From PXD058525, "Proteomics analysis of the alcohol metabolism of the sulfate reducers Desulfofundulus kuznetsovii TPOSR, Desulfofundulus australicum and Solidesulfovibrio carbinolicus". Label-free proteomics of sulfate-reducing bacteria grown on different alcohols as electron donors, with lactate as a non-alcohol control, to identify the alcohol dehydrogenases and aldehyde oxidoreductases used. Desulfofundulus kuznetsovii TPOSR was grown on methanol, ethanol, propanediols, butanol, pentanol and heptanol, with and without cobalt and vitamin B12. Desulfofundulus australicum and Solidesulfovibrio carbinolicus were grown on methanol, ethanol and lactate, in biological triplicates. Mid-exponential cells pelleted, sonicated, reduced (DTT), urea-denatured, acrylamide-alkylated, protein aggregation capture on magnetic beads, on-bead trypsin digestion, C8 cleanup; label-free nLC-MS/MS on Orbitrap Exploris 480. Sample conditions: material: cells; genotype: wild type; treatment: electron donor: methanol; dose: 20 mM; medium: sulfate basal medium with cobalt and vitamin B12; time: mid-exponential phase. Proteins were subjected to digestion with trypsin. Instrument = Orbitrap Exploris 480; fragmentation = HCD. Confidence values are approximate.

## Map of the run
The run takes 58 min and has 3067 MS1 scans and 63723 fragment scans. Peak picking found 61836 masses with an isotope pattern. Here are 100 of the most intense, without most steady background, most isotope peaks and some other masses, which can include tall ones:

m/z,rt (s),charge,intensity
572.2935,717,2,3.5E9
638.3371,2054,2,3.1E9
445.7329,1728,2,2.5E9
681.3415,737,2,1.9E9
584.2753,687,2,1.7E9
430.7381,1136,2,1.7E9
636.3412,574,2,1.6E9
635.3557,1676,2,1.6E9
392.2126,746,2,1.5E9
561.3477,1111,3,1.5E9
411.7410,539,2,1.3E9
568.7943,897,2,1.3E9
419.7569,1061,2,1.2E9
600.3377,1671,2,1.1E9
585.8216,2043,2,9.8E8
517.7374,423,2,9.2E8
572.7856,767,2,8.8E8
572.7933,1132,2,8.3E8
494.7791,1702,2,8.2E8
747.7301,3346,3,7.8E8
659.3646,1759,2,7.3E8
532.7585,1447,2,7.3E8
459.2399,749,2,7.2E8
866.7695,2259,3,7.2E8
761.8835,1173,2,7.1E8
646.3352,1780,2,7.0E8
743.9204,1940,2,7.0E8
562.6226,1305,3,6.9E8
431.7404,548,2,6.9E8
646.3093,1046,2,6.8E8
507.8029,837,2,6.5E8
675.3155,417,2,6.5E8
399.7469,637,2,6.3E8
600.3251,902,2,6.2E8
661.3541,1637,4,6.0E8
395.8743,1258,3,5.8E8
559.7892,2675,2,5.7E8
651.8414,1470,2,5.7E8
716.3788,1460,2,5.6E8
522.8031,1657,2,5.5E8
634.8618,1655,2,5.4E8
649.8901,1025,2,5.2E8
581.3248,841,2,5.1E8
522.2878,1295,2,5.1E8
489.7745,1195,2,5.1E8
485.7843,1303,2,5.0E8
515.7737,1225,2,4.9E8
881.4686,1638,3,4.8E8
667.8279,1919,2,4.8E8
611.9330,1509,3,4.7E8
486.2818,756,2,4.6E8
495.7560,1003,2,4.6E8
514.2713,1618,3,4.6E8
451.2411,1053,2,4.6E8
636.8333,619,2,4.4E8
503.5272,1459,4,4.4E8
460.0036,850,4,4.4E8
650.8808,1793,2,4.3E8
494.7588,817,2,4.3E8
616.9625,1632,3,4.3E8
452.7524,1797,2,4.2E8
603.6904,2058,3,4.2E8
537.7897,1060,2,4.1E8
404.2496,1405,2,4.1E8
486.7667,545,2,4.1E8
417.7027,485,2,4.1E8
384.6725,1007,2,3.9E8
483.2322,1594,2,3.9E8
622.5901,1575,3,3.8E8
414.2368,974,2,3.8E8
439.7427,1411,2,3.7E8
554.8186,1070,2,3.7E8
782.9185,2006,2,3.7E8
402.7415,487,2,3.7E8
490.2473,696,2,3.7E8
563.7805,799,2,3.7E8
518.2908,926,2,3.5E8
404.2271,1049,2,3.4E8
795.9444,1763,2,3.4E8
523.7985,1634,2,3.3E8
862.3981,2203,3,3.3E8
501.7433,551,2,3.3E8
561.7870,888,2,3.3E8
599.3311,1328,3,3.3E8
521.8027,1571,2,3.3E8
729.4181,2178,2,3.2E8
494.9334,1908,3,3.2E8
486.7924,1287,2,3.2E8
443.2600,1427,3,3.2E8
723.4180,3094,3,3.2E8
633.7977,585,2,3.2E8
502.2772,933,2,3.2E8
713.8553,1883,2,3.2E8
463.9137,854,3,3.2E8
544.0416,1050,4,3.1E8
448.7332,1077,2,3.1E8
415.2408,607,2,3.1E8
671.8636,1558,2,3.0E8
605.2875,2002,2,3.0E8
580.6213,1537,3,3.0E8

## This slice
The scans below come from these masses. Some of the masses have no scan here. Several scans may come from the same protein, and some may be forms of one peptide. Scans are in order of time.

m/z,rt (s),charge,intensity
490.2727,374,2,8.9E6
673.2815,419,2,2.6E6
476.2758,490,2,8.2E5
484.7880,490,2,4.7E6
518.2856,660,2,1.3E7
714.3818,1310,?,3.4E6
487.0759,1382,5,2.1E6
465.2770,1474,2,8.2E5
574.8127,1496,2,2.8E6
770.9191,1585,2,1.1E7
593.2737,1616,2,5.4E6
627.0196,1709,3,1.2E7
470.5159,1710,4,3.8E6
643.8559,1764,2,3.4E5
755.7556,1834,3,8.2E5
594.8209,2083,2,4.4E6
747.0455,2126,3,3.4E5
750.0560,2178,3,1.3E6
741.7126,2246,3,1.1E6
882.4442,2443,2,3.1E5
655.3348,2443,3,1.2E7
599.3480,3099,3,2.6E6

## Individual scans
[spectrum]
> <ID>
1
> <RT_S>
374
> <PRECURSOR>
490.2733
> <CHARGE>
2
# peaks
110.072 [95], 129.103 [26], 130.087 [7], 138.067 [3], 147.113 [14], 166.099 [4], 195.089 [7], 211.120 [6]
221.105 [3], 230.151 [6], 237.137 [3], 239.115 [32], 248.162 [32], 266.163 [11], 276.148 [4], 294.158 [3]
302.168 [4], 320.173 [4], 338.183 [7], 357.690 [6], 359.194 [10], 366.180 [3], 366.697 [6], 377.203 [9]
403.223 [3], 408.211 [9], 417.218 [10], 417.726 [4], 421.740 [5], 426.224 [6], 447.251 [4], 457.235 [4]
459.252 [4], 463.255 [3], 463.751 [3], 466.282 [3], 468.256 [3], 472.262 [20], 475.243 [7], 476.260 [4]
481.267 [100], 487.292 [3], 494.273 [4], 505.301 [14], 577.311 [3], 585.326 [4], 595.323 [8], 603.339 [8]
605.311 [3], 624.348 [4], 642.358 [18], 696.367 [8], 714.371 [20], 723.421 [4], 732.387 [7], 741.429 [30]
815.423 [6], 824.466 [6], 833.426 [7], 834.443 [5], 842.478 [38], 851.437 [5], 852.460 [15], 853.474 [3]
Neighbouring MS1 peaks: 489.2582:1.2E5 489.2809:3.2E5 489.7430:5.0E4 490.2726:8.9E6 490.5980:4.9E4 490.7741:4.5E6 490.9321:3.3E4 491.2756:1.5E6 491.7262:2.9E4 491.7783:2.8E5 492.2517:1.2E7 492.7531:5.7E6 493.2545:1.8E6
Likeliest peptide: HTVHKETK
How sure: near certain
Protein: Large ribosomal subunit protein bL33 (rpmG, A0A4P6HID8, Solidesulfovibrio carbinolicus)
Fragment ions: 110.072 = imm. H; 129.103 = y1-H2O+; 130.087 = y1-NH3+; 147.113 = y1+; 211.120 = a2+; 221.105 = b2-H2O+; 230.151 = y2-H2O+; 237.137 = internal VH; 239.115 = b2+; 248.162 = y2+; 266.163 = internal HK; 320.173 = b3-H2O+; 338.183 = b3+; 357.690 = b6-H2O++; 359.194 = y3-H2O+; 366.697 = b6++; 377.203 = y3+; 408.211 = b7-H2O++; 417.218 = b7++; 421.740 = y7++; 447.251 = a4+; 457.235 = b4-H2O+; 466.282 = internal TVHK; 475.243 = b4+; 481.267 = p-H2O++; 487.292 = y4-H2O+; 494.273 = internal VHKE; 505.301 = y4+; 585.326 = b5-H2O+; 603.339 = b5+; 624.348 = y5-H2O+; 642.358 = y5+; 714.371 = b6-H2O+; 723.421 = y6-H2O+; 732.387 = b6+; 741.429 = y6+; 815.423 = b7-H2O+; 824.466 = y7-H2O+; 833.426 = b7+; 842.478 = y7+

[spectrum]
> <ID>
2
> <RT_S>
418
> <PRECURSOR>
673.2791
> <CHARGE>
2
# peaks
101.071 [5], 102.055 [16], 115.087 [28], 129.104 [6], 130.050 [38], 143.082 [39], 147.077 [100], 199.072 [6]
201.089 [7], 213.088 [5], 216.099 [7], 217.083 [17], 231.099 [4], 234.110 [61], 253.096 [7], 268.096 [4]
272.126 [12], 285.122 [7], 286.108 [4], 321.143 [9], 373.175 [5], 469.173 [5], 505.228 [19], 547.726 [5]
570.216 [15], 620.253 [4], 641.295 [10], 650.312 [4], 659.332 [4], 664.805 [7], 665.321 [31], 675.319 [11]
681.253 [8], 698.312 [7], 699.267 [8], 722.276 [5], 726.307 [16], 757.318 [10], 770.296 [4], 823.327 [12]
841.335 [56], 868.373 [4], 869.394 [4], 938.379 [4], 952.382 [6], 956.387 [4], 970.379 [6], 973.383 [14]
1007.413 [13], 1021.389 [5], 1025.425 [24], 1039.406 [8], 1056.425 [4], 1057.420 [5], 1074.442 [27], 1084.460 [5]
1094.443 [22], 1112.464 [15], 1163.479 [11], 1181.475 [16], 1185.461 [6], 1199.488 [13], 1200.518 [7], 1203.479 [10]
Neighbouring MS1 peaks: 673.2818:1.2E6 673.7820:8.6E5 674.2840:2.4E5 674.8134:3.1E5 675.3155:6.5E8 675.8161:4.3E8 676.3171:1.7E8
Likeliest peptide: AAETSEHDPSSSQ
How sure: near certain
Protein: Phosphate-starvation-inducible E family protein (C3Y92_06085, A0A4P6HI60, Solidesulfovibrio carbinolicus)
Fragment ions: 101.071 = imm. Q; 102.055 = imm. E; 115.087 = a2+; 130.050 = y1-NH3+; 143.082 = b2+; 147.077 = y1+; 201.089 = internal AE; 213.088 = internal DP; 216.099 = y2-H2O+; 217.083 = y2-NH3+; 231.099 = internal ET; 234.110 = y2+; 253.096 = internal HD; 272.126 = b3+; 321.143 = y3+; 373.175 = b4+; 469.173 = internal SEHD; 505.228 = y5+; 547.726 = b11-H2O++; 620.253 = y6+; 698.312 = a7+; 726.307 = b7+; 757.318 = y7+; 823.327 = b8-H2O+; 841.335 = b8+; 938.379 = b9+; 973.383 = y9+; 1007.413 = b10-H2O+; 1025.425 = b10+; 1056.425 = y10-H2O+; 1057.420 = y10-NH3+; 1074.442 = y10+; 1084.460 = a11+; 1094.443 = b11-H2O+; 1112.464 = b11+; 1181.475 = b12-H2O+; 1185.461 = y11-H2O+; 1199.488 = b12+; 1203.479 = y11+

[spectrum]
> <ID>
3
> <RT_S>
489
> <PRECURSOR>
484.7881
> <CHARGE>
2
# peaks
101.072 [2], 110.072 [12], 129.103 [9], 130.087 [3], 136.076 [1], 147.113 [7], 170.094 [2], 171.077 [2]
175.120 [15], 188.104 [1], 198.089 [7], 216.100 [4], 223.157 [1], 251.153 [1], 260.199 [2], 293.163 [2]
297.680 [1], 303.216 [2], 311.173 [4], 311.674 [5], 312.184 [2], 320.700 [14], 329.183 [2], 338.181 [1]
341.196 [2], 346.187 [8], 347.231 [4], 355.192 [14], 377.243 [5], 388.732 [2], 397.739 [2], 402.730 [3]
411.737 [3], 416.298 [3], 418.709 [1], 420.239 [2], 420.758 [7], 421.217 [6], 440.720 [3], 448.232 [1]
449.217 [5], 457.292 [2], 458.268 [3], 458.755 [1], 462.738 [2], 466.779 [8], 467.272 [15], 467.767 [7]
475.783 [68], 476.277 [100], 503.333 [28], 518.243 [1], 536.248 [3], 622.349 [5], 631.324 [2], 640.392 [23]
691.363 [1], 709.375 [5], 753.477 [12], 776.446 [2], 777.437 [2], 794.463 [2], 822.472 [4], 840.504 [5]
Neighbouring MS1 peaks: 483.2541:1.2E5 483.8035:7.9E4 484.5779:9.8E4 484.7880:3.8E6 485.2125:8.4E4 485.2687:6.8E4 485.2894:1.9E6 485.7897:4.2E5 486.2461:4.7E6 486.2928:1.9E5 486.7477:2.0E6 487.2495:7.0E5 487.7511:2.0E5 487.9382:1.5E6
Likeliest peptide: QSLHSLKR
How sure: near certain
Protein: Radical SAM protein (C3Y92_20075, A0A4P6HQR8, Solidesulfovibrio carbinolicus)
Fragment ions: 101.072 = a1+; 110.072 = imm. H; 175.120 = y1+; 188.104 = a2+; 198.089 = b2-H2O+; 216.100 = b2+; 223.157 = internal LH-CO; 251.153 = internal LH; 303.216 = y2+; 311.173 = b3-H2O+; 312.184 = y5-NH3++; 320.700 = y5++; 329.183 = b3+; 338.181 = internal SLH; 377.243 = y6++; 416.298 = y3+; 420.758 = y7++; 448.232 = b4-H2O+; 449.217 = b4-NH3+; 475.783 = p-H2O++; 476.277 = p-NH3++; 503.333 = y4+; 536.248 = b5-NH3+; 640.392 = y5+; 753.477 = y6+; 776.446 = b7-H2O+; 777.437 = b7-NH3+; 794.463 = b7+; 840.504 = y7+

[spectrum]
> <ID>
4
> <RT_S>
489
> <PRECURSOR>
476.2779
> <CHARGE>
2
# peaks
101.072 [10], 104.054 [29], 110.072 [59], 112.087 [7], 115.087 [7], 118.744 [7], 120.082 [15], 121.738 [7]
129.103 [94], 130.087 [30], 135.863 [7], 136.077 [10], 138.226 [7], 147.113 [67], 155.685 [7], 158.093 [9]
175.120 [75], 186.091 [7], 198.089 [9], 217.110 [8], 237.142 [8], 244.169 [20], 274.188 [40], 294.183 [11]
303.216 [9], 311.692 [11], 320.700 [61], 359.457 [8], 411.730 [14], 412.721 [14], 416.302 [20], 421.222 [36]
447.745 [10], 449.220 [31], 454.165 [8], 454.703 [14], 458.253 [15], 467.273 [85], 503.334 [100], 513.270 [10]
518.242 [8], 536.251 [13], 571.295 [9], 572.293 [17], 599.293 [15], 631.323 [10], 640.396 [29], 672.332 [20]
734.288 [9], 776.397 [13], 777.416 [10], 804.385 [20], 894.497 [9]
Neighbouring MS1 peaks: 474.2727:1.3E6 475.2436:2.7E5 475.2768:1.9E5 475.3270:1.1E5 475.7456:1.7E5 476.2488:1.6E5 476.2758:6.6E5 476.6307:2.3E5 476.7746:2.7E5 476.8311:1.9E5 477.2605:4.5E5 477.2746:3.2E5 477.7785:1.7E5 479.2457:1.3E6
Relative to scan 3, the neutral mass is about 17.02 Da lighter. Recurring here: that scan's y1+, y2+, y3+, y4+, y5+ and y5++.
Likeliest peptide: [-17.0265]-QSLHSLKR
How sure: near certain
Protein: Radical SAM protein (C3Y92_20075, A0A4P6HQR8, Solidesulfovibrio carbinolicus)
Fragment ions: 101.072 = imm. Q; 110.072 = imm. H; 112.087 = imm. R-NH3; 158.093 = y1-NH3+; 175.120 = y1+; 303.216 = y2+; 311.692 = y5-H2O++; 320.700 = y5++; 416.302 = y3+; 421.222 = a4+; 449.220 = b4+; 467.273 = p-H2O++; 503.334 = y4+; 518.242 = b5-H2O+; 536.251 = b5+; 631.323 = b6-H2O+; 640.396 = y5+

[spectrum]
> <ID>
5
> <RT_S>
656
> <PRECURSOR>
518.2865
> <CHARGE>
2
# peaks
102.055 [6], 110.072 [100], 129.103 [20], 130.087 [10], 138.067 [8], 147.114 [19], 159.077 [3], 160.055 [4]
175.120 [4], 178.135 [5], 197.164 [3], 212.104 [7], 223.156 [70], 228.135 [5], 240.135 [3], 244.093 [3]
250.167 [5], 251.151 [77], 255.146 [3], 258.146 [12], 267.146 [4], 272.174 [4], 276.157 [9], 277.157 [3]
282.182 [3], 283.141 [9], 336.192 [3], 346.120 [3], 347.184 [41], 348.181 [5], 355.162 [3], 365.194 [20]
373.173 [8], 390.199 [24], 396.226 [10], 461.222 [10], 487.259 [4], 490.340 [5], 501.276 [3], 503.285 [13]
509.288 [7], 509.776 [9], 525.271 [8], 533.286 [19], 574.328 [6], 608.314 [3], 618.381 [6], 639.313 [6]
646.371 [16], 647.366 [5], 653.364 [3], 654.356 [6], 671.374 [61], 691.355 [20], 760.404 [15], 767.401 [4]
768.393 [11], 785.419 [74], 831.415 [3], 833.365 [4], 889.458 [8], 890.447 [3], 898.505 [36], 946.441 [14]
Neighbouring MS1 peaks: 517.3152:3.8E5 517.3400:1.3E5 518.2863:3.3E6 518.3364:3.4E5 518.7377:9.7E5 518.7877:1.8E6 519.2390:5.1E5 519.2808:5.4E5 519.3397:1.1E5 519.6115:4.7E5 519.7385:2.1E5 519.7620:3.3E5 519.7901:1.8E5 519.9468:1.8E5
Likeliest peptide: HLNPALNEK
How sure: near certain
Protein: Radical SAM protein (C3Y92_20075, A0A4P6HQR8, Solidesulfovibrio carbinolicus)
Fragment ions: 102.055 = imm. E; 110.072 = imm. H; 129.103 = y1-H2O+; 130.087 = y1-NH3+; 147.114 = y1+; 212.104 = internal NP; 223.156 = a2+; 228.135 = internal LN; 244.093 = internal NE; 251.151 = b2+; 258.146 = y2-H2O+; 267.146 = b5++; 276.157 = y2+; 282.182 = internal PAL; 283.141 = internal NPA; 336.192 = y6++; 347.184 = b3-H2O+; 365.194 = b3+; 373.173 = y3-NH3+; 390.199 = y3+; 396.226 = internal LNPA; 503.285 = y4+; 509.776 = p-NH3++; 525.271 = internal PALNE; 533.286 = b5+; 574.328 = y5+; 646.371 = b6+; 653.364 = y6-H2O+; 654.356 = y6-NH3+; 671.374 = y6+; 768.393 = y7-NH3+; 785.419 = y7+; 889.458 = b8+; 898.505 = y8+

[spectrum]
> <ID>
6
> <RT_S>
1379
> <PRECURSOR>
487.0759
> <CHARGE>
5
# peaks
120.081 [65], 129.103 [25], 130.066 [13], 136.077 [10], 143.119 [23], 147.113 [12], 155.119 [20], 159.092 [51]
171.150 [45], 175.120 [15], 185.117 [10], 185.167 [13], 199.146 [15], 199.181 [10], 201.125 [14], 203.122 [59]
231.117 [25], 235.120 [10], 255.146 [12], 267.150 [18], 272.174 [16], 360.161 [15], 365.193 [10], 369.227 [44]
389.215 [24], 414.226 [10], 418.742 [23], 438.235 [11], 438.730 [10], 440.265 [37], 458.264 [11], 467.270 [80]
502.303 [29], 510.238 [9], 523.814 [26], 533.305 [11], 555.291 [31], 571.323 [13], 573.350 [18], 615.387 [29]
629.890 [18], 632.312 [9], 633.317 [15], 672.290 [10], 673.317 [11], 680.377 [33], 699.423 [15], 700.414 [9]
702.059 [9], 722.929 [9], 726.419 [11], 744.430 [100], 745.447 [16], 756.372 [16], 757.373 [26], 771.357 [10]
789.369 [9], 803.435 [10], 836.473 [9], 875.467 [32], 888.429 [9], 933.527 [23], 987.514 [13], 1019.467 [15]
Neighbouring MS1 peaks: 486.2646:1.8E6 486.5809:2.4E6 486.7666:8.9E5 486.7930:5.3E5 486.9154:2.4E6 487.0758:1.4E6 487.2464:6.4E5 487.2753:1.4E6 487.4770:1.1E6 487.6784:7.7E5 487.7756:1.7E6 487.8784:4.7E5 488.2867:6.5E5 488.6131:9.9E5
Likeliest peptide: VVESTDKEVWLVLPHKHSSIK
How sure: near certain
Protein: NHLP leader peptide family natural product (C3Y92_15575, A0A4P6HMX9, Solidesulfovibrio carbinolicus)
Fragment ions: 129.103 = y1-H2O+; 147.113 = y1+; 159.092 = imm. W; 171.150 = a2+; 199.146 = b2+; 418.742 = y7++; 458.264 = y8-H2O++; 467.270 = y8++; 523.814 = y9++; 571.323 = y5+; 573.350 = y10++; 629.890 = y11++; 699.423 = y6+; 702.059 = y18+++; 722.929 = y12++; 836.473 = y7+; 888.429 = b8+; 933.527 = y8+; 987.514 = b9+
Another precursor seems to contribute: VMEILGQGK/2 at m/z 487.77, with 231.117 = b2+; 360.161 = b3+; 389.215 = y4+; 502.303 = y5+; 615.387 = y6+; 744.430 = y7+; 875.467 = y8+

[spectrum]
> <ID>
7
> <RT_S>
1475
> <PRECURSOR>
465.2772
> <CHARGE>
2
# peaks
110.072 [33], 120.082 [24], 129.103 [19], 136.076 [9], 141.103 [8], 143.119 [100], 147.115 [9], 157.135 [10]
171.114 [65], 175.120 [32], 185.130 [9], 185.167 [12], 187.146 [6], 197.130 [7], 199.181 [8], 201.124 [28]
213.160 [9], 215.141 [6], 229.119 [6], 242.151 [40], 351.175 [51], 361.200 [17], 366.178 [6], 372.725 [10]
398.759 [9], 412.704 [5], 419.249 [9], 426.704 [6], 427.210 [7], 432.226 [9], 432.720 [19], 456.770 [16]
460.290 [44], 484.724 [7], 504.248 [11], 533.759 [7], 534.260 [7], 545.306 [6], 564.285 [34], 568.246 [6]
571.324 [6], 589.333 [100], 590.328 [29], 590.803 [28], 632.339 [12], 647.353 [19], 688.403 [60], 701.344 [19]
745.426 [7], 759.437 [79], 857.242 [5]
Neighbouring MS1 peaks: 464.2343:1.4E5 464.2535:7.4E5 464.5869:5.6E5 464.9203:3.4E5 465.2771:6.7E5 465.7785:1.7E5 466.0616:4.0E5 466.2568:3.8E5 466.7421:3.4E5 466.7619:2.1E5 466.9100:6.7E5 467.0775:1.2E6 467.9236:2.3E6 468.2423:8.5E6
Likeliest peptide: GLAVEALTR
How sure: very likely
Protein: Trehalose 6-phosphate phosphatase (otsB, A0A4P6HIG5, Solidesulfovibrio carbinolicus)
Fragment ions: 143.119 = a2+; 157.135 = internal LA-CO; 171.114 = b2+; 175.120 = y1+; 185.130 = internal LA; 187.146 = internal LT-CO; 197.130 = internal LT-H2O; 201.124 = internal VE-CO; 215.141 = internal LT; 229.119 = internal VE; 242.151 = b3+; 460.290 = y4+; 571.324 = y5-H2O+; 589.333 = y5+; 688.403 = y6+; 759.437 = y7+

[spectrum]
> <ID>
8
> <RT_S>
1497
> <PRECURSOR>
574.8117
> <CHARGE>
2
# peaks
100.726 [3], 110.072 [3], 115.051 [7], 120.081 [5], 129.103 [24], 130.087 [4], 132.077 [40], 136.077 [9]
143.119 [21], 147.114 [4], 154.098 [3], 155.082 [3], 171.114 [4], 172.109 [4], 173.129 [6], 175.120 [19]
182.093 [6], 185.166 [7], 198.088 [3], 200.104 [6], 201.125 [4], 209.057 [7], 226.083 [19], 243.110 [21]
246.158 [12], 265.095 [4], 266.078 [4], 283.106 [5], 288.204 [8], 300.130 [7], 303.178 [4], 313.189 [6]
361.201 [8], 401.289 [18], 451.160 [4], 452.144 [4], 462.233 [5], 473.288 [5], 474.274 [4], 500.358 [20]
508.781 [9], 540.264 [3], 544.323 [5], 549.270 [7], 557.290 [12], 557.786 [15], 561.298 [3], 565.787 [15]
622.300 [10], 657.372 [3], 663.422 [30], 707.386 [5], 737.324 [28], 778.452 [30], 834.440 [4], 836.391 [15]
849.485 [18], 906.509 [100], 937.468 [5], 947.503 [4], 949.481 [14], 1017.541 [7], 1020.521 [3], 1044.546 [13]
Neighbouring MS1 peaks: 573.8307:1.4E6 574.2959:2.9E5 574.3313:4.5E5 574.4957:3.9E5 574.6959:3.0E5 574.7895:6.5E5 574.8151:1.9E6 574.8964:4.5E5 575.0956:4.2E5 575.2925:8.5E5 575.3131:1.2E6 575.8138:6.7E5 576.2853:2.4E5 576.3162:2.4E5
Likeliest peptide: NQGADYVILR
How sure: near certain
Protein: Radical SAM protein (C3Y92_20075, A0A4P6HQR8, Solidesulfovibrio carbinolicus)
Fragment ions: 136.077 = imm. Y; 175.120 = y1+; 226.083 = b2-NH3+; 243.110 = b2+; 283.106 = b3-NH3+; 288.204 = y2+; 300.130 = b3+; 401.289 = y3+; 500.358 = y4+; 508.781 = y9-H2O++; 663.422 = y5+; 778.452 = y6+; 849.485 = y7+; 906.509 = y8+; 1017.541 = y9-NH3+
Another precursor seems to contribute: QALVDFNDAR/2 at m/z 574.79, with 200.104 = b2+; 246.158 = y2+; 313.189 = b3+; 622.300 = y5+; 737.324 = y6+; 836.391 = y7+; 949.481 = y8+; 1020.521 = y9+

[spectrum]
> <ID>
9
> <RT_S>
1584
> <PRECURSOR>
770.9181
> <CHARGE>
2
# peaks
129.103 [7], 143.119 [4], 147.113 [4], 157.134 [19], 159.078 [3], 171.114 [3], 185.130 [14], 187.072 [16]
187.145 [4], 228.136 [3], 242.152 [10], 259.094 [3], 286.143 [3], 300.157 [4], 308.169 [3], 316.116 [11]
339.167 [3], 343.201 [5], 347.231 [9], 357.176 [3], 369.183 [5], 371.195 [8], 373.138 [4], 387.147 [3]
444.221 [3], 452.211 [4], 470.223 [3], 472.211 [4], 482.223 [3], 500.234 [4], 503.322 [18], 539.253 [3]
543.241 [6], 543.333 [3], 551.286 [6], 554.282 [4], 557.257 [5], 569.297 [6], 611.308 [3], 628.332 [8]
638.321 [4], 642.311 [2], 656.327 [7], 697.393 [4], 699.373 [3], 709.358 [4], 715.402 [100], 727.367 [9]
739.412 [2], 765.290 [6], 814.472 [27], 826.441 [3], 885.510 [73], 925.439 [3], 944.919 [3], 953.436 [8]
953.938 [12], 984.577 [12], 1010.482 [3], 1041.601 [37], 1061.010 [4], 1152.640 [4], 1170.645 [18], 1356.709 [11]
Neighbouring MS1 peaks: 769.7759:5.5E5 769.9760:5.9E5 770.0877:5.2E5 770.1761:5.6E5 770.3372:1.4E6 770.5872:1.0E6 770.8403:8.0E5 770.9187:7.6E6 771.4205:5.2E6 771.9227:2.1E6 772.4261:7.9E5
Likeliest peptide: ALGEEGVAVPDGVTVK
How sure: near certain
Protein: NHLP leader peptide family natural product (C3Y92_15575, A0A4P6HMX9, Solidesulfovibrio carbinolicus)
Fragment ions: 129.103 = y1-H2O+; 143.119 = internal LG-CO; 147.113 = y1+; 157.134 = a2+; 159.078 = internal GE-CO; 171.114 = internal LG; 185.130 = b2+; 187.072 = internal GE; 228.136 = internal GVA; 242.152 = b3+; 259.094 = internal EE; 286.143 = internal EGV; 300.157 = internal LGE; 316.116 = internal GEE; 343.201 = a4+; 347.231 = y3+; 371.195 = b4+; 373.138 = internal GEEG; 482.223 = b5-H2O+; 500.234 = b5+; 503.322 = y5+; 539.253 = b6-H2O+; 557.257 = b6+; 569.297 = internal PDGVTV; 628.332 = a7+; 638.321 = b7-H2O+; 656.327 = b7+; 697.393 = y7-H2O+; 699.373 = a8+; 709.358 = b8-H2O+; 715.402 = y7+; 727.367 = b8+; 814.472 = y8+; 826.441 = b9+; 885.510 = y9+; 984.577 = y10+; 1041.601 = y11+; 1152.640 = y12-H2O+; 1170.645 = y12+; 1356.709 = y14+

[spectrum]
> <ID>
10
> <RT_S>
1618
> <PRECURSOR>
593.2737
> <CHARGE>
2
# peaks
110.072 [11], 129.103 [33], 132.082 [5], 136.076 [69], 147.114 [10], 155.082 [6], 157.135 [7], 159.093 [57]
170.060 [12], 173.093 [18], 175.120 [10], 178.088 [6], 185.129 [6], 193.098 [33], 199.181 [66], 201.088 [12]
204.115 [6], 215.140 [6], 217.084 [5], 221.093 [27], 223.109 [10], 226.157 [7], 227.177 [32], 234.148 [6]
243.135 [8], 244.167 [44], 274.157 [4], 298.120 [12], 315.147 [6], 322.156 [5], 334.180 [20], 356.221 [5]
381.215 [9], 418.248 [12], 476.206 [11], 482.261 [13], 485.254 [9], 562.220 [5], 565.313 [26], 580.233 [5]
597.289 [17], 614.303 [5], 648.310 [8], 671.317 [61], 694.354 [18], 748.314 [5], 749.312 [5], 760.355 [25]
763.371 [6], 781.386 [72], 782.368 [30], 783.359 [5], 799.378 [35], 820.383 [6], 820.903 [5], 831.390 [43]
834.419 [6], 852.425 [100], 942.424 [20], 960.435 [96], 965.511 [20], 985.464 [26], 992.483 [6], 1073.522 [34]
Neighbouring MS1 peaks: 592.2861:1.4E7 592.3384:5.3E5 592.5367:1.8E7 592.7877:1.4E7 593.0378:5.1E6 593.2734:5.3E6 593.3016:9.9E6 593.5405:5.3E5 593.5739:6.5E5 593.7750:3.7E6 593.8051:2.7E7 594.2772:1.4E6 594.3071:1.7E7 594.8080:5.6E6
Likeliest peptide: AEWQGEFYR
How sure: near certain
Protein: Radical SAM protein (C3Y92_20075, A0A4P6HQR8, Solidesulfovibrio carbinolicus)
Fragment ions: 136.076 = imm. Y; 159.093 = imm. W; 173.093 = a2+; 175.120 = y1+; 201.088 = b2+; 485.254 = y3+; 614.303 = y4+; 671.317 = y5+; 799.378 = y6+; 985.464 = y7+

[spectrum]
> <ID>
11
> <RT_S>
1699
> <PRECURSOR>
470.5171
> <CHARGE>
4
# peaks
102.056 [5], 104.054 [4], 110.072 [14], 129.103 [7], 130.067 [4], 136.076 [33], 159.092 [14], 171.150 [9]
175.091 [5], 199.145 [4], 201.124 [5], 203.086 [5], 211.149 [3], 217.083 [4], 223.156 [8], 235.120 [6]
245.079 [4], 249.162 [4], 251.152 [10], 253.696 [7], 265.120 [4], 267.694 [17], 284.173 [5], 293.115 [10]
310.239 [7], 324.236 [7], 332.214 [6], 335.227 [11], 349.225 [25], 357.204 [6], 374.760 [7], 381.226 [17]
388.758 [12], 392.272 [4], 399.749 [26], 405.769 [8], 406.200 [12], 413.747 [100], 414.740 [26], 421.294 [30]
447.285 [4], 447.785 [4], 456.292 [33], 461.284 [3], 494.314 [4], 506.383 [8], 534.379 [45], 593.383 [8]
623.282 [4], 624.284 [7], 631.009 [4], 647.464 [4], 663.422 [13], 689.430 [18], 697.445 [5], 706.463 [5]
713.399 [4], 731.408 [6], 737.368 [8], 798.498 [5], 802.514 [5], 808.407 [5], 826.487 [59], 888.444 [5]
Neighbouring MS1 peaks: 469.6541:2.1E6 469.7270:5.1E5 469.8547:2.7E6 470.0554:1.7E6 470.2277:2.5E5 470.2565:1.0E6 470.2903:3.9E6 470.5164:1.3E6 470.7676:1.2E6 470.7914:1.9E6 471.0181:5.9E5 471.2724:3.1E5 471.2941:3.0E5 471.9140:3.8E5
Relative to scan 6, this peptide measures about 552.30 Da lighter. Shared peaks include that scan's b2+ and b8+. Shifted by that mass: that scan's y7+ to 284.173 (y2+ here), y8+ to 381.226 (y3+ here).
Likeliest peptide: VVESTDKEVWLVLPHK
How sure: very likely
Protein: NHLP leader peptide family natural product (C3Y92_15575, A0A4P6HMX9, Solidesulfovibrio carbinolicus)
Fragment ions: 102.056 = imm. E; 110.072 = imm. H; 129.103 = y1-H2O+; 159.092 = imm. W; 171.150 = a2+; 199.145 = b2+; 284.173 = y2+; 381.226 = y3+; 494.314 = y4+; 593.383 = y5+; 689.430 = y6-NH3+; 706.463 = y6+; 888.444 = b8+

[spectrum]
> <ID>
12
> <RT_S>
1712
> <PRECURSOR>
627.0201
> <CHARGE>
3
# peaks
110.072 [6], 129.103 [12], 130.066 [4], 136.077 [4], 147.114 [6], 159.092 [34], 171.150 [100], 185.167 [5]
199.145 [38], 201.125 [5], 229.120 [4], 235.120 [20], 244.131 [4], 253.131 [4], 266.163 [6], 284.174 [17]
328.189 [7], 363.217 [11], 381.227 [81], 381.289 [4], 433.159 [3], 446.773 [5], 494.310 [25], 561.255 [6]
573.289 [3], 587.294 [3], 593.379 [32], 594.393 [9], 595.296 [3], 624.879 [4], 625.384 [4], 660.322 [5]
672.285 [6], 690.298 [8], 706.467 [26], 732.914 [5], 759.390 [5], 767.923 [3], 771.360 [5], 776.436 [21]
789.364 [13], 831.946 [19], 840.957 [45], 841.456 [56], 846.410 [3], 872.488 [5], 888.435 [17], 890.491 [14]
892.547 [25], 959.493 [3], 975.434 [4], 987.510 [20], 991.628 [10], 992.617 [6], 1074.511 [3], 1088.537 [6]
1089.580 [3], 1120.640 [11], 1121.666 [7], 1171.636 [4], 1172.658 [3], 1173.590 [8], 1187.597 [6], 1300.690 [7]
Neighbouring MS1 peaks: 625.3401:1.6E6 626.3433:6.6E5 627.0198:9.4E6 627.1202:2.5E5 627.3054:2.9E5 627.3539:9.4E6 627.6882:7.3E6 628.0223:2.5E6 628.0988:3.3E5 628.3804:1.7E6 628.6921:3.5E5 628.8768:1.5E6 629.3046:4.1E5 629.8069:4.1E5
Same neutral mass as scan 11, at another charge and at about the same time. Shared peaks include that scan's b2+, b8+, y2+, y3+, y4+, y5+ and y6+.
Likeliest peptide: VVESTDKEVWLVLPHK
How sure: near certain
Protein: NHLP leader peptide family natural product (C3Y92_15575, A0A4P6HMX9, Solidesulfovibrio carbinolicus)
Fragment ions: 110.072 = imm. H; 129.103 = y1-H2O+; 147.114 = y1+; 159.092 = imm. W; 171.150 = a2+; 199.145 = b2+; 201.125 = internal VE-CO; 229.120 = internal VE; 235.120 = internal PH; 244.131 = internal DK; 266.163 = y2-H2O+; 284.174 = y2+; 328.189 = b3+; 363.217 = y3-H2O+; 381.227 = y3+; 433.159 = internal ESTD; 446.773 = y7++; 494.310 = y4+; 587.294 = b10++; 593.379 = y5+; 624.879 = y10++; 625.384 = y10++ M+1; 706.467 = y6+; 732.914 = y12++; 759.390 = b7+; 767.923 = y13-NH3++; 776.436 = y13++; 831.946 = y14-H2O++; 840.957 = y14++; 841.456 = y14++ M+1; 888.435 = b8+; 890.491 = y15++; 892.547 = y7+; 987.510 = b9+; 991.628 = y8+; 1173.590 = b10+

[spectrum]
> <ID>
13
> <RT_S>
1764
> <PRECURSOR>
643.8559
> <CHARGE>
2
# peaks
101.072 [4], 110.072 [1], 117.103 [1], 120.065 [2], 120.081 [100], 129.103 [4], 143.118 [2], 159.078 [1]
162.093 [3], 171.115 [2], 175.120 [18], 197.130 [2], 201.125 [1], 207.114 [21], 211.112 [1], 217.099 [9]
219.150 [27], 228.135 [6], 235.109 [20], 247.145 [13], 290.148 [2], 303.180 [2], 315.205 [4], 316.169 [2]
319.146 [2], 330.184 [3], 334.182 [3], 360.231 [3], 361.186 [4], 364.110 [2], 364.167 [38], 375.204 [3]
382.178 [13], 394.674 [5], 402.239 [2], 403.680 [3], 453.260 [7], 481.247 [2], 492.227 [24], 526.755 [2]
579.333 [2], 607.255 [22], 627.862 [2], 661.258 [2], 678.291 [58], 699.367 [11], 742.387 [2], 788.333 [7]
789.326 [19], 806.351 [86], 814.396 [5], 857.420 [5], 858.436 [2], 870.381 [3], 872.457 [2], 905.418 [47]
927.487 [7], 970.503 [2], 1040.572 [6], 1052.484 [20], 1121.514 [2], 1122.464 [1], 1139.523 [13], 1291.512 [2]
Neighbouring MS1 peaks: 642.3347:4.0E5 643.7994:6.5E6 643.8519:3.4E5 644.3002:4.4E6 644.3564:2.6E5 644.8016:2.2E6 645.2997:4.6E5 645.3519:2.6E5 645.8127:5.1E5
Likeliest peptide: FVILDPEASPAK
How sure: near certain
Protein: Phosphate-starvation-inducible E family protein (C3Y92_06085, A0A4P6HI60, Solidesulfovibrio carbinolicus)
Fragment ions: 120.081 = imm. F; 129.103 = y1-H2O+; 201.125 = y2-NH3+; 219.150 = a2+; 247.145 = b2+; 315.205 = y3+; 360.231 = b3+; 402.239 = y4+; 699.367 = y7+; 814.396 = y8+; 927.487 = y9+; 1040.572 = y10+
Another precursor seems to contribute: FSFVQADMADR/2 at m/z 643.80, with 175.120 = y1+; 235.109 = b2+; 290.148 = y2+; 361.186 = y3+; 382.178 = b3+; 481.247 = b4+; 492.227 = y4+; 607.255 = y5+; 678.291 = y6+; 806.351 = y7+; 905.418 = y8+; 1052.484 = y9+; 1139.523 = y10+

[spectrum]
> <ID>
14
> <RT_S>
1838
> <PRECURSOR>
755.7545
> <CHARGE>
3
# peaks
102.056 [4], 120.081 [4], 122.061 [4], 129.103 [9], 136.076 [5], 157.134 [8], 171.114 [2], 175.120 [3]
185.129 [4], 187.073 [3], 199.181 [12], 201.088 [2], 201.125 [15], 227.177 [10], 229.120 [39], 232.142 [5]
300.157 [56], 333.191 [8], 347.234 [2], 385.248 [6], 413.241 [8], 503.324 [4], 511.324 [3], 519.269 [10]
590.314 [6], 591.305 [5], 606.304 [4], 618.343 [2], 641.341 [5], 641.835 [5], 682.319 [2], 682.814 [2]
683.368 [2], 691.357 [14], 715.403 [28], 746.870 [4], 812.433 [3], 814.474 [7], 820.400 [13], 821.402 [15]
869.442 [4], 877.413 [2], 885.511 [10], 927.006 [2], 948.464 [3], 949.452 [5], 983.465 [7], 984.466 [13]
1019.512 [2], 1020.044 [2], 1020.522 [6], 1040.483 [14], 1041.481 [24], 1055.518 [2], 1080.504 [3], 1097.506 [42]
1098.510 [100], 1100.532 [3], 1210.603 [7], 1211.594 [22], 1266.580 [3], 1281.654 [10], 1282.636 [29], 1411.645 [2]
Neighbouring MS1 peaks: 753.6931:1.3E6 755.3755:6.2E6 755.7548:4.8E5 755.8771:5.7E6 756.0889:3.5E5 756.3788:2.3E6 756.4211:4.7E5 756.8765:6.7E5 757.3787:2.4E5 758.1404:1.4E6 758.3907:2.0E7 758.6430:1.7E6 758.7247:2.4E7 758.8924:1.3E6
Compared with scan 9, the neutral mass is about 724.42 Da heavier. Recurring here: that scan's y3+, y5+, y7+, y8+ and y9+.
Likeliest peptide: LLADPSKALGEEGVAVPDGVTVK
How sure: very likely
Protein: NHLP leader peptide family natural product (C3Y92_15575, A0A4P6HMX9, Solidesulfovibrio carbinolicus)
Fragment ions: 102.056 = imm. E; 129.103 = y1-H2O+; 199.181 = a2+; 227.177 = b2+; 347.234 = y3+; 385.248 = a4+; 413.241 = b4+; 503.324 = y5+; 618.343 = y6+; 641.341 = b13++; 641.835 = y13-NH3++; 715.403 = y7+; 814.474 = y8+; 885.511 = y9+; 927.006 = y19++; 1020.044 = y21++
Another precursor seems to contribute: VEALGGYETAWTGR/2 at m/z 755.38, with 175.120 = y1+; 229.120 = b2+; 232.142 = y2+; 300.157 = b3+; 333.191 = y3+; 519.269 = y4+; 691.357 = y6+; 820.400 = y7+; 983.465 = y8+; 1040.483 = y9+; 1097.506 = y10+

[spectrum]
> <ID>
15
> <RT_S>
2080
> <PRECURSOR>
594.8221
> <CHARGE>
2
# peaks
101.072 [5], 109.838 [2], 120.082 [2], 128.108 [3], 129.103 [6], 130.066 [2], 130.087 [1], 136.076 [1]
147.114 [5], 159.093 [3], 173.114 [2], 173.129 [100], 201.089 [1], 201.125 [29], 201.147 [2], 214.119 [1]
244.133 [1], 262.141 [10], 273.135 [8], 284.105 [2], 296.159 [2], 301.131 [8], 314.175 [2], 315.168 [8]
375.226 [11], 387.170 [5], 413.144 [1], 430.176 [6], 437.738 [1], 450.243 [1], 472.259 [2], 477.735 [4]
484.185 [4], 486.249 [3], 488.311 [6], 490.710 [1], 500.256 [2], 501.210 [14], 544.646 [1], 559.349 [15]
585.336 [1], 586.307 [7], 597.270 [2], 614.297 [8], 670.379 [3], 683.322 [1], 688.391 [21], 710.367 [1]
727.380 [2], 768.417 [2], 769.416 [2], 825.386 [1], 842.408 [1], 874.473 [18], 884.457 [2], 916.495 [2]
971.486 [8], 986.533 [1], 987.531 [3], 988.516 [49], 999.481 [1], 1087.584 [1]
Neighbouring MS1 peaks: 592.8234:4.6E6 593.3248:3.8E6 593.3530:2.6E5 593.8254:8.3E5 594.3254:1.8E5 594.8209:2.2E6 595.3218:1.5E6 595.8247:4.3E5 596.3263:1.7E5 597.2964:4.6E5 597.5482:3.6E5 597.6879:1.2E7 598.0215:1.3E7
Likeliest peptide: TVNWEAIIDK
How sure: near certain
Protein: NHLP leader peptide family natural product (C3Y92_15575, A0A4P6HMX9, Solidesulfovibrio carbinolicus)
Fragment ions: 129.103 = y1-H2O+; 130.087 = y1-NH3+; 147.114 = y1+; 159.093 = imm. W; 173.129 = a2+; 201.089 = internal EA; 201.125 = b2+; 214.119 = internal VN; 244.133 = y2-H2O+; 262.141 = y2+; 273.135 = internal NW-CO; 301.131 = internal NW; 314.175 = internal EAI; 315.168 = b3+; 375.226 = y3+; 387.170 = internal WEA; 430.176 = internal NWE; 437.738 = y7++; 486.249 = y8-NH3++; 488.311 = y4+; 500.256 = internal WEAI; 501.210 = internal NWEA; 559.349 = y5+; 586.307 = p-NH3++; 670.379 = y6-H2O+; 683.322 = b6-H2O+; 688.391 = y6+; 874.473 = y7+; 971.486 = y8-NH3+; 988.516 = y8+; 1087.584 = y9+

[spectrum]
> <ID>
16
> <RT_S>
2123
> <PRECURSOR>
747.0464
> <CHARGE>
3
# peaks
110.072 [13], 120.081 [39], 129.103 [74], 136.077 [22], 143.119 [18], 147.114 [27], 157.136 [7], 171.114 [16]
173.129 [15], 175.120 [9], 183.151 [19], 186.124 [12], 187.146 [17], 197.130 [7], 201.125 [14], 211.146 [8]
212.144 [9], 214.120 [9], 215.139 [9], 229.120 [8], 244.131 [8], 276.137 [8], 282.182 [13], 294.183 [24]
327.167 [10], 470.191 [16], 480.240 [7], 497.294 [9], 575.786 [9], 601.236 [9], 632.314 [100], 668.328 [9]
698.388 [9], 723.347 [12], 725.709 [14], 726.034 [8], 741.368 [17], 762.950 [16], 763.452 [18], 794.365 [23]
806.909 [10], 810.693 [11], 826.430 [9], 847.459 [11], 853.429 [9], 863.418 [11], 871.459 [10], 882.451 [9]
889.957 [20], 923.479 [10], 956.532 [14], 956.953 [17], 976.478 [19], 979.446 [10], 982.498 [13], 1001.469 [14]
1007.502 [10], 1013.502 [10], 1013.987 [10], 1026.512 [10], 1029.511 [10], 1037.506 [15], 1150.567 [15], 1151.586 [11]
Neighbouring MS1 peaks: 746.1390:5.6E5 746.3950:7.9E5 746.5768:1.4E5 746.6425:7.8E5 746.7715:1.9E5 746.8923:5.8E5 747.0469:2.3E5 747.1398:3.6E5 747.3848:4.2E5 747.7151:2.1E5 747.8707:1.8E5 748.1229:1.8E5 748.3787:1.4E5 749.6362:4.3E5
Likeliest peptide: M[+15.9949]KTVNWEAIIDKAGADADFK
How sure: very likely
Protein: NHLP leader peptide family natural product (C3Y92_15575, A0A4P6HMX9, Solidesulfovibrio carbinolicus)
Fragment ions: 120.081 = imm. F; 129.103 = y1-H2O+; 147.114 = y1+; 276.137 = b2+; 294.183 = y2+; 480.240 = y4+; 575.786 = y11++; 725.709 = p-CH4SO+++; 741.368 = p-NH3+++; 794.365 = y8+; 882.451 = y16++; 982.498 = y18++; 1037.506 = y10+; 1150.567 = y11+

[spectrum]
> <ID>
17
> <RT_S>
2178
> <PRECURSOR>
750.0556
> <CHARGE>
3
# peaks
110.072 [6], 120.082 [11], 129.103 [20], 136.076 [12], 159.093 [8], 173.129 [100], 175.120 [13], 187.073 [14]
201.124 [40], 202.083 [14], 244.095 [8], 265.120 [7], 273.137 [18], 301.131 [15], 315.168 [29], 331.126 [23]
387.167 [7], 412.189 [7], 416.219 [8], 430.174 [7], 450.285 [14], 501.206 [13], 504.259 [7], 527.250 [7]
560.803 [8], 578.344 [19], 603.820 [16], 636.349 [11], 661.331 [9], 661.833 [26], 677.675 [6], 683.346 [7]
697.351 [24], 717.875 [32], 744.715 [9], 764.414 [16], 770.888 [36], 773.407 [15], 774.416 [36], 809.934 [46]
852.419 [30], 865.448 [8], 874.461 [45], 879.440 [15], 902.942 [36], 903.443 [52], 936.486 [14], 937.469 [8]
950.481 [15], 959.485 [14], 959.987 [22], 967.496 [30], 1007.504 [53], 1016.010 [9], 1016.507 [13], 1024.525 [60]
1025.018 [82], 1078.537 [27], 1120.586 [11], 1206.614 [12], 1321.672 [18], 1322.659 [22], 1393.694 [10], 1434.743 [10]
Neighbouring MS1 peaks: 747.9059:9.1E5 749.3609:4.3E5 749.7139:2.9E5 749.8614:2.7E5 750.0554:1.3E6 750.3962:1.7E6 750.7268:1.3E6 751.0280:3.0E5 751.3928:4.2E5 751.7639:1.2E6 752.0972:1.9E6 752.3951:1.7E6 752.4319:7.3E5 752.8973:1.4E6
Against scan 15, the neutral mass is about 1059.52 Da heavier. The peaks in common include scan 15's b2+ and b3+. Shifted by that mass, divided by the ion's charge: that scan's y1+ to 1206.614 (y11+ here), y2+ to 1321.672 (y12+ here), y3+ to 1434.743 (y13+ here), y7++ to 967.496 (y17++ here).
Likeliest peptide: TVNWEAIIDKAGADADFKQR
How sure: near certain
Protein: NHLP leader peptide family natural product (C3Y92_15575, A0A4P6HMX9, Solidesulfovibrio carbinolicus)
Fragment ions: 120.082 = imm. F; 159.093 = imm. W; 173.129 = a2+; 175.120 = y1+; 187.073 = internal AD; 201.124 = b2+; 244.095 = internal GAD; 273.137 = internal NW-CO; 301.131 = internal NW; 315.168 = b3+; 387.167 = internal WEA; 430.174 = internal NWE; 504.259 = y9++; 578.344 = y4+; 603.820 = y11++; 661.331 = y12++; 683.346 = y18+++; 717.875 = y13++; 764.414 = y6+; 774.416 = y14++; 809.934 = y15++; 865.448 = y16-H2O++; 874.461 = y16++; 879.440 = y7+; 950.481 = y8+; 967.496 = y17++; 1007.504 = y9+; 1016.010 = y18-NH3++; 1016.507 = y18-NH3++ M+1; 1024.525 = y18++; 1025.018 = y18++ M+1; 1078.537 = y10+; 1206.614 = y11+; 1321.672 = y12+; 1434.743 = y13+
Another precursor seems to contribute: SGGELTYFASDIAYHADKFR/3 at m/z 750.03, with 202.083 = b3+; 331.126 = b4+; 450.285 = y3+; 636.349 = y5+; 773.407 = y6+; 1322.659 = y11+; 1393.694 = y12+

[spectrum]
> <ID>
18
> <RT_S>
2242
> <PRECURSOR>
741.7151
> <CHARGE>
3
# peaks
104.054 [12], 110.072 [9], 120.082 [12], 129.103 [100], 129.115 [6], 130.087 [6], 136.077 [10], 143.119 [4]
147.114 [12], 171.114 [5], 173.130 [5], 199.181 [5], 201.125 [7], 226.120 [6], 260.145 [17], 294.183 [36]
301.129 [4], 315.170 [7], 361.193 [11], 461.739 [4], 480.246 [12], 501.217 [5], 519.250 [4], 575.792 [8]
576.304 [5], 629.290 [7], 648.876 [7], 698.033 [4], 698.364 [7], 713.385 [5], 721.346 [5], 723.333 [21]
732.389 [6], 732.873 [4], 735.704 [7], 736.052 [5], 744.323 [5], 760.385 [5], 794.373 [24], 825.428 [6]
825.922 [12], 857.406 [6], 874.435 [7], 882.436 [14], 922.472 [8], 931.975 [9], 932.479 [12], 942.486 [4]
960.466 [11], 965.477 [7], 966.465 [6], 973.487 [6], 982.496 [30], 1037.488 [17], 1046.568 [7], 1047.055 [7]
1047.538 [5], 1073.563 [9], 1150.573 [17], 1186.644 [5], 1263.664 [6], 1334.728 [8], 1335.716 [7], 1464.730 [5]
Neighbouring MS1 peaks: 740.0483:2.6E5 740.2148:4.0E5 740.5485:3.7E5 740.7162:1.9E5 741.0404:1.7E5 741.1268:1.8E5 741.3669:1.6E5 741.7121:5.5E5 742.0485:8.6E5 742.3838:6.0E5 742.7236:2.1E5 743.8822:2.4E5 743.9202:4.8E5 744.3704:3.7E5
Relative to scan 16, the neutral mass is about 15.99 Da lighter. Recurring here: scan 16's y2+, y4+, y8+, y10+, y11+, y11++, y16++ and y18++. Shifted by that mass: that scan's b2+ to 260.145.
Likeliest peptide: MKTVNWEAIIDKAGADADFK
How sure: near certain
Protein: NHLP leader peptide family natural product (C3Y92_15575, A0A4P6HMX9, Solidesulfovibrio carbinolicus)
Fragment ions: 104.054 = imm. M; 120.082 = imm. F; 129.103 = y1-H2O+; 130.087 = y1-NH3+; 147.114 = y1+; 173.130 = internal TV-CO; 201.125 = internal TV; 260.145 = b2+; 294.183 = y2+; 301.129 = internal NW; 315.170 = internal TVN; 361.193 = b3+; 461.739 = y9++; 480.246 = y4+; 519.250 = y10++; 575.792 = y11++; 698.033 = y19+++; 698.364 = y19+++ M+1; 723.333 = y7+; 732.389 = y14++; 735.704 = p-H2O+++; 760.385 = b6+; 794.373 = y8+; 825.428 = y15++; 882.436 = y16++; 922.472 = y9+; 931.975 = y17++; 932.479 = y17++ M+1; 960.466 = b8+; 965.477 = b18++; 973.487 = y18-H2O++; 982.496 = y18++; 1037.488 = y10+; 1073.563 = b9+; 1150.573 = y11+; 1186.644 = b10+; 1263.664 = y12+

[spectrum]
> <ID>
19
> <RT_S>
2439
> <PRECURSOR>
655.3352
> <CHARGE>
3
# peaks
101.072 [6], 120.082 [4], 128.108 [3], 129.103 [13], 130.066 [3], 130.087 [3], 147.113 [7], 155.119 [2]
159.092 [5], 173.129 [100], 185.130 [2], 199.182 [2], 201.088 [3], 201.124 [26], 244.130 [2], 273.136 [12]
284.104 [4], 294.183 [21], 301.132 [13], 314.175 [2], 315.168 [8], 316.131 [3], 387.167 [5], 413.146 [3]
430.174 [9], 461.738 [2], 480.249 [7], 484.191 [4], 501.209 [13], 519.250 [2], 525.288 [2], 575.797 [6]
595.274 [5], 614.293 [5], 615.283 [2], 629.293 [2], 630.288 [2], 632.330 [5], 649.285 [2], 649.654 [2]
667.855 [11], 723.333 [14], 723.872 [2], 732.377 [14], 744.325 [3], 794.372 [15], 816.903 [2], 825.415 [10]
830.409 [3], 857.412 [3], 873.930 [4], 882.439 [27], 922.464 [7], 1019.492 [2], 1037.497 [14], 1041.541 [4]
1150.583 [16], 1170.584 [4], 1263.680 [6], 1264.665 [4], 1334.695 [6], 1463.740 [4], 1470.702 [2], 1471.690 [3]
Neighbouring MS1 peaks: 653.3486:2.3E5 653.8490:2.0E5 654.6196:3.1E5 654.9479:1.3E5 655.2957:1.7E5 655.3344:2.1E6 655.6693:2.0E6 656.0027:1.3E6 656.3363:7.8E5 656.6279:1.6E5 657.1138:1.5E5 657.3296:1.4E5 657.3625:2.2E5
Against scan 18, the neutral mass is about 259.14 Da lighter. The peaks in common include that scan's y10+, y10++, y11+, y11++, y12+, y14++, y15++ and y16++.
Likeliest peptide: TVNWEAIIDKAGADADFK
How sure: near certain
Protein: NHLP leader peptide family natural product (C3Y92_15575, A0A4P6HMX9, Solidesulfovibrio carbinolicus)
Fragment ions: 120.082 = imm. F; 129.103 = y1-H2O+; 130.087 = y1-NH3+; 147.113 = y1+; 159.092 = imm. W; 173.129 = a2+; 185.130 = internal AI; 201.088 = internal EA; 201.124 = b2+; 244.130 = internal DK; 273.136 = internal NW-CO; 294.183 = y2+; 301.132 = internal NW; 314.175 = internal EAI; 315.168 = b3+; 316.131 = internal WE; 387.167 = internal WEA; 430.174 = internal NWE; 461.738 = y9++; 480.249 = y4+; 501.209 = internal NWEA; 519.250 = y10++; 575.797 = y11++; 595.274 = y5+; 630.288 = b5+; 632.330 = y12++; 649.285 = y6-NH3+; 649.654 = p-NH3+++; 667.855 = y13++; 723.333 = y7+; 723.872 = y14-NH3++; 732.377 = y14++; 794.372 = y8+; 816.903 = y15-NH3++; 825.415 = y15++; 873.930 = y16-NH3++; 882.439 = y16++; 922.464 = y9+; 1019.492 = y10-H2O+; 1037.497 = y10+; 1150.583 = y11+; 1263.680 = y12+; 1334.695 = y13+; 1463.740 = y14+

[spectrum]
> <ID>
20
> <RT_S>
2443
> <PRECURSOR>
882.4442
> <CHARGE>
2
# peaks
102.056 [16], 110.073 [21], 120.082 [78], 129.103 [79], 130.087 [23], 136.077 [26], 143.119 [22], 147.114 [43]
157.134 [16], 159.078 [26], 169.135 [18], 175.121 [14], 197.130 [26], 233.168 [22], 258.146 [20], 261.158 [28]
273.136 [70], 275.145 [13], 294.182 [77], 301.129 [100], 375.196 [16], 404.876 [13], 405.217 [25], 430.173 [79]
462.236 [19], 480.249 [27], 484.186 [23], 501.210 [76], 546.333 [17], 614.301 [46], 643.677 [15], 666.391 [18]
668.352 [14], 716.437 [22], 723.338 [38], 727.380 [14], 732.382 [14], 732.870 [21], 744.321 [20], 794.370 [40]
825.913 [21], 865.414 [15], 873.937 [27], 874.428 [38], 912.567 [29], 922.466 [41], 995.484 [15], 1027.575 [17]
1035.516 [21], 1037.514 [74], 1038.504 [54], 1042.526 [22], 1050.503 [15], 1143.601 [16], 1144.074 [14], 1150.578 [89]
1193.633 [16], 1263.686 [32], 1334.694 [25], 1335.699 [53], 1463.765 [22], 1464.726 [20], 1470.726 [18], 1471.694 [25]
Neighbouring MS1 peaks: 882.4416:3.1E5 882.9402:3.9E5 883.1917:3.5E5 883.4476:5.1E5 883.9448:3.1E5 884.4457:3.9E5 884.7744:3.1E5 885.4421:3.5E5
Compared with scan 19, the neutral mass is about 200.11 Da lighter. The peaks in common include scan 19's y4+, y7+, y8+, y9+, y11+, y13+, y14+ and y14++. Shifted by that mass: that scan's b5+ to 430.173 (b3+ here).
Likeliest peptide: NWEAIIDKAGADADFK
How sure: near certain
Protein: NHLP leader peptide family natural product (C3Y92_15575, A0A4P6HMX9, Solidesulfovibrio carbinolicus)
Fragment ions: 102.056 = imm. E; 120.082 = imm. F; 129.103 = y1-H2O+; 130.087 = y1-NH3+; 147.114 = y1+; 273.136 = a2+; 294.182 = y2+; 301.129 = b2+; 430.173 = b3+; 462.236 = y4-H2O+; 480.249 = y4+; 484.186 = b4-NH3+; 501.210 = b4+; 614.301 = b5+; 723.338 = y7+; 727.380 = b6+; 732.382 = y14++; 794.370 = y8+; 873.937 = p-NH3++; 922.466 = y9+; 1150.578 = y11+; 1334.694 = y13+; 1463.765 = y14+

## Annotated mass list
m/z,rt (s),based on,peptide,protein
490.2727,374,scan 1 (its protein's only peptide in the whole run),HTVHKETK,rpmG (rests on one peptide)
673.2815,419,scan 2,AAETSEHDPSSSQ,Phosphate-starvation-inducible E family protein (A0A4P6HI60)
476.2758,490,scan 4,[-17.0265]-QSLHSLKR,Radical SAM protein (A0A4P6HQR8)
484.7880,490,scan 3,QSLHSLKR,Radical SAM protein (A0A4P6HQR8)
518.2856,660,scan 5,HLNPALNEK,Radical SAM protein (A0A4P6HQR8)
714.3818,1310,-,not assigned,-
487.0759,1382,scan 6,VVESTDKEVWLVLPHKHSSIK,NHLP leader peptide family natural product (A0A4P6HMX9)
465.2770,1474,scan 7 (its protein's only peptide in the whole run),GLAVEALTR,otsB (rests on one peptide)
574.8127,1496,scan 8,NQGADYVILR,Radical SAM protein (A0A4P6HQR8)
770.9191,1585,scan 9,ALGEEGVAVPDGVTVK,NHLP leader peptide family natural product (A0A4P6HMX9)
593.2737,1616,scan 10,AEWQGEFYR,Radical SAM protein (A0A4P6HQR8)
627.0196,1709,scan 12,VVESTDKEVWLVLPHK,NHLP leader peptide family natural product (A0A4P6HMX9)
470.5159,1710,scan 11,VVESTDKEVWLVLPHK,NHLP leader peptide family natural product (A0A4P6HMX9)
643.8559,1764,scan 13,FVILDPEASPAK,Phosphate-starvation-inducible E family protein (A0A4P6HI60)
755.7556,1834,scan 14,LLADPSKALGEEGVAVPDGVTVK,NHLP leader peptide family natural product (A0A4P6HMX9)
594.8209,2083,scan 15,TVNWEAIIDK,NHLP leader peptide family natural product (A0A4P6HMX9)
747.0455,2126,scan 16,M[+15.9949]KTVNWEAIIDKAGADADFK,NHLP leader peptide family natural product (A0A4P6HMX9)
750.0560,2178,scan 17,TVNWEAIIDKAGADADFKQR,NHLP leader peptide family natural product (A0A4P6HMX9)
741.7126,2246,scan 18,MKTVNWEAIIDKAGADADFK,NHLP leader peptide family natural product (A0A4P6HMX9)
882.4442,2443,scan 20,NWEAIIDKAGADADFK,NHLP leader peptide family natural product (A0A4P6HMX9)
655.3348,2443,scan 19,TVNWEAIIDKAGADADFK,NHLP leader peptide family natural product (A0A4P6HMX9)
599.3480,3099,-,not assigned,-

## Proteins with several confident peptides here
- Scans 2 and 13: 2 peptides of Phosphate-starvation-inducible E family protein (C3Y92_06085, A0A4P6HI60, Solidesulfovibrio carbinolicus). These scans cover residues 117-128 and 153-165 of its 165 residues.
- Scans 3, 4, 5, 8 and 10: 4 peptides of Radical SAM protein (C3Y92_20075, A0A4P6HQR8, Solidesulfovibrio carbinolicus). These scans cover residues 29-37, 174-183, 201-208 and 249-257 of its 308 residues.
- Scans 6, 9, 11, 12, 14, 15, 16, 17, 18, 19 and 20: 9 peptides of NHLP leader peptide family natural product (C3Y92_15575, A0A4P6HMX9, Solidesulfovibrio carbinolicus). These scans cover residues 1-66 of its 97 residues.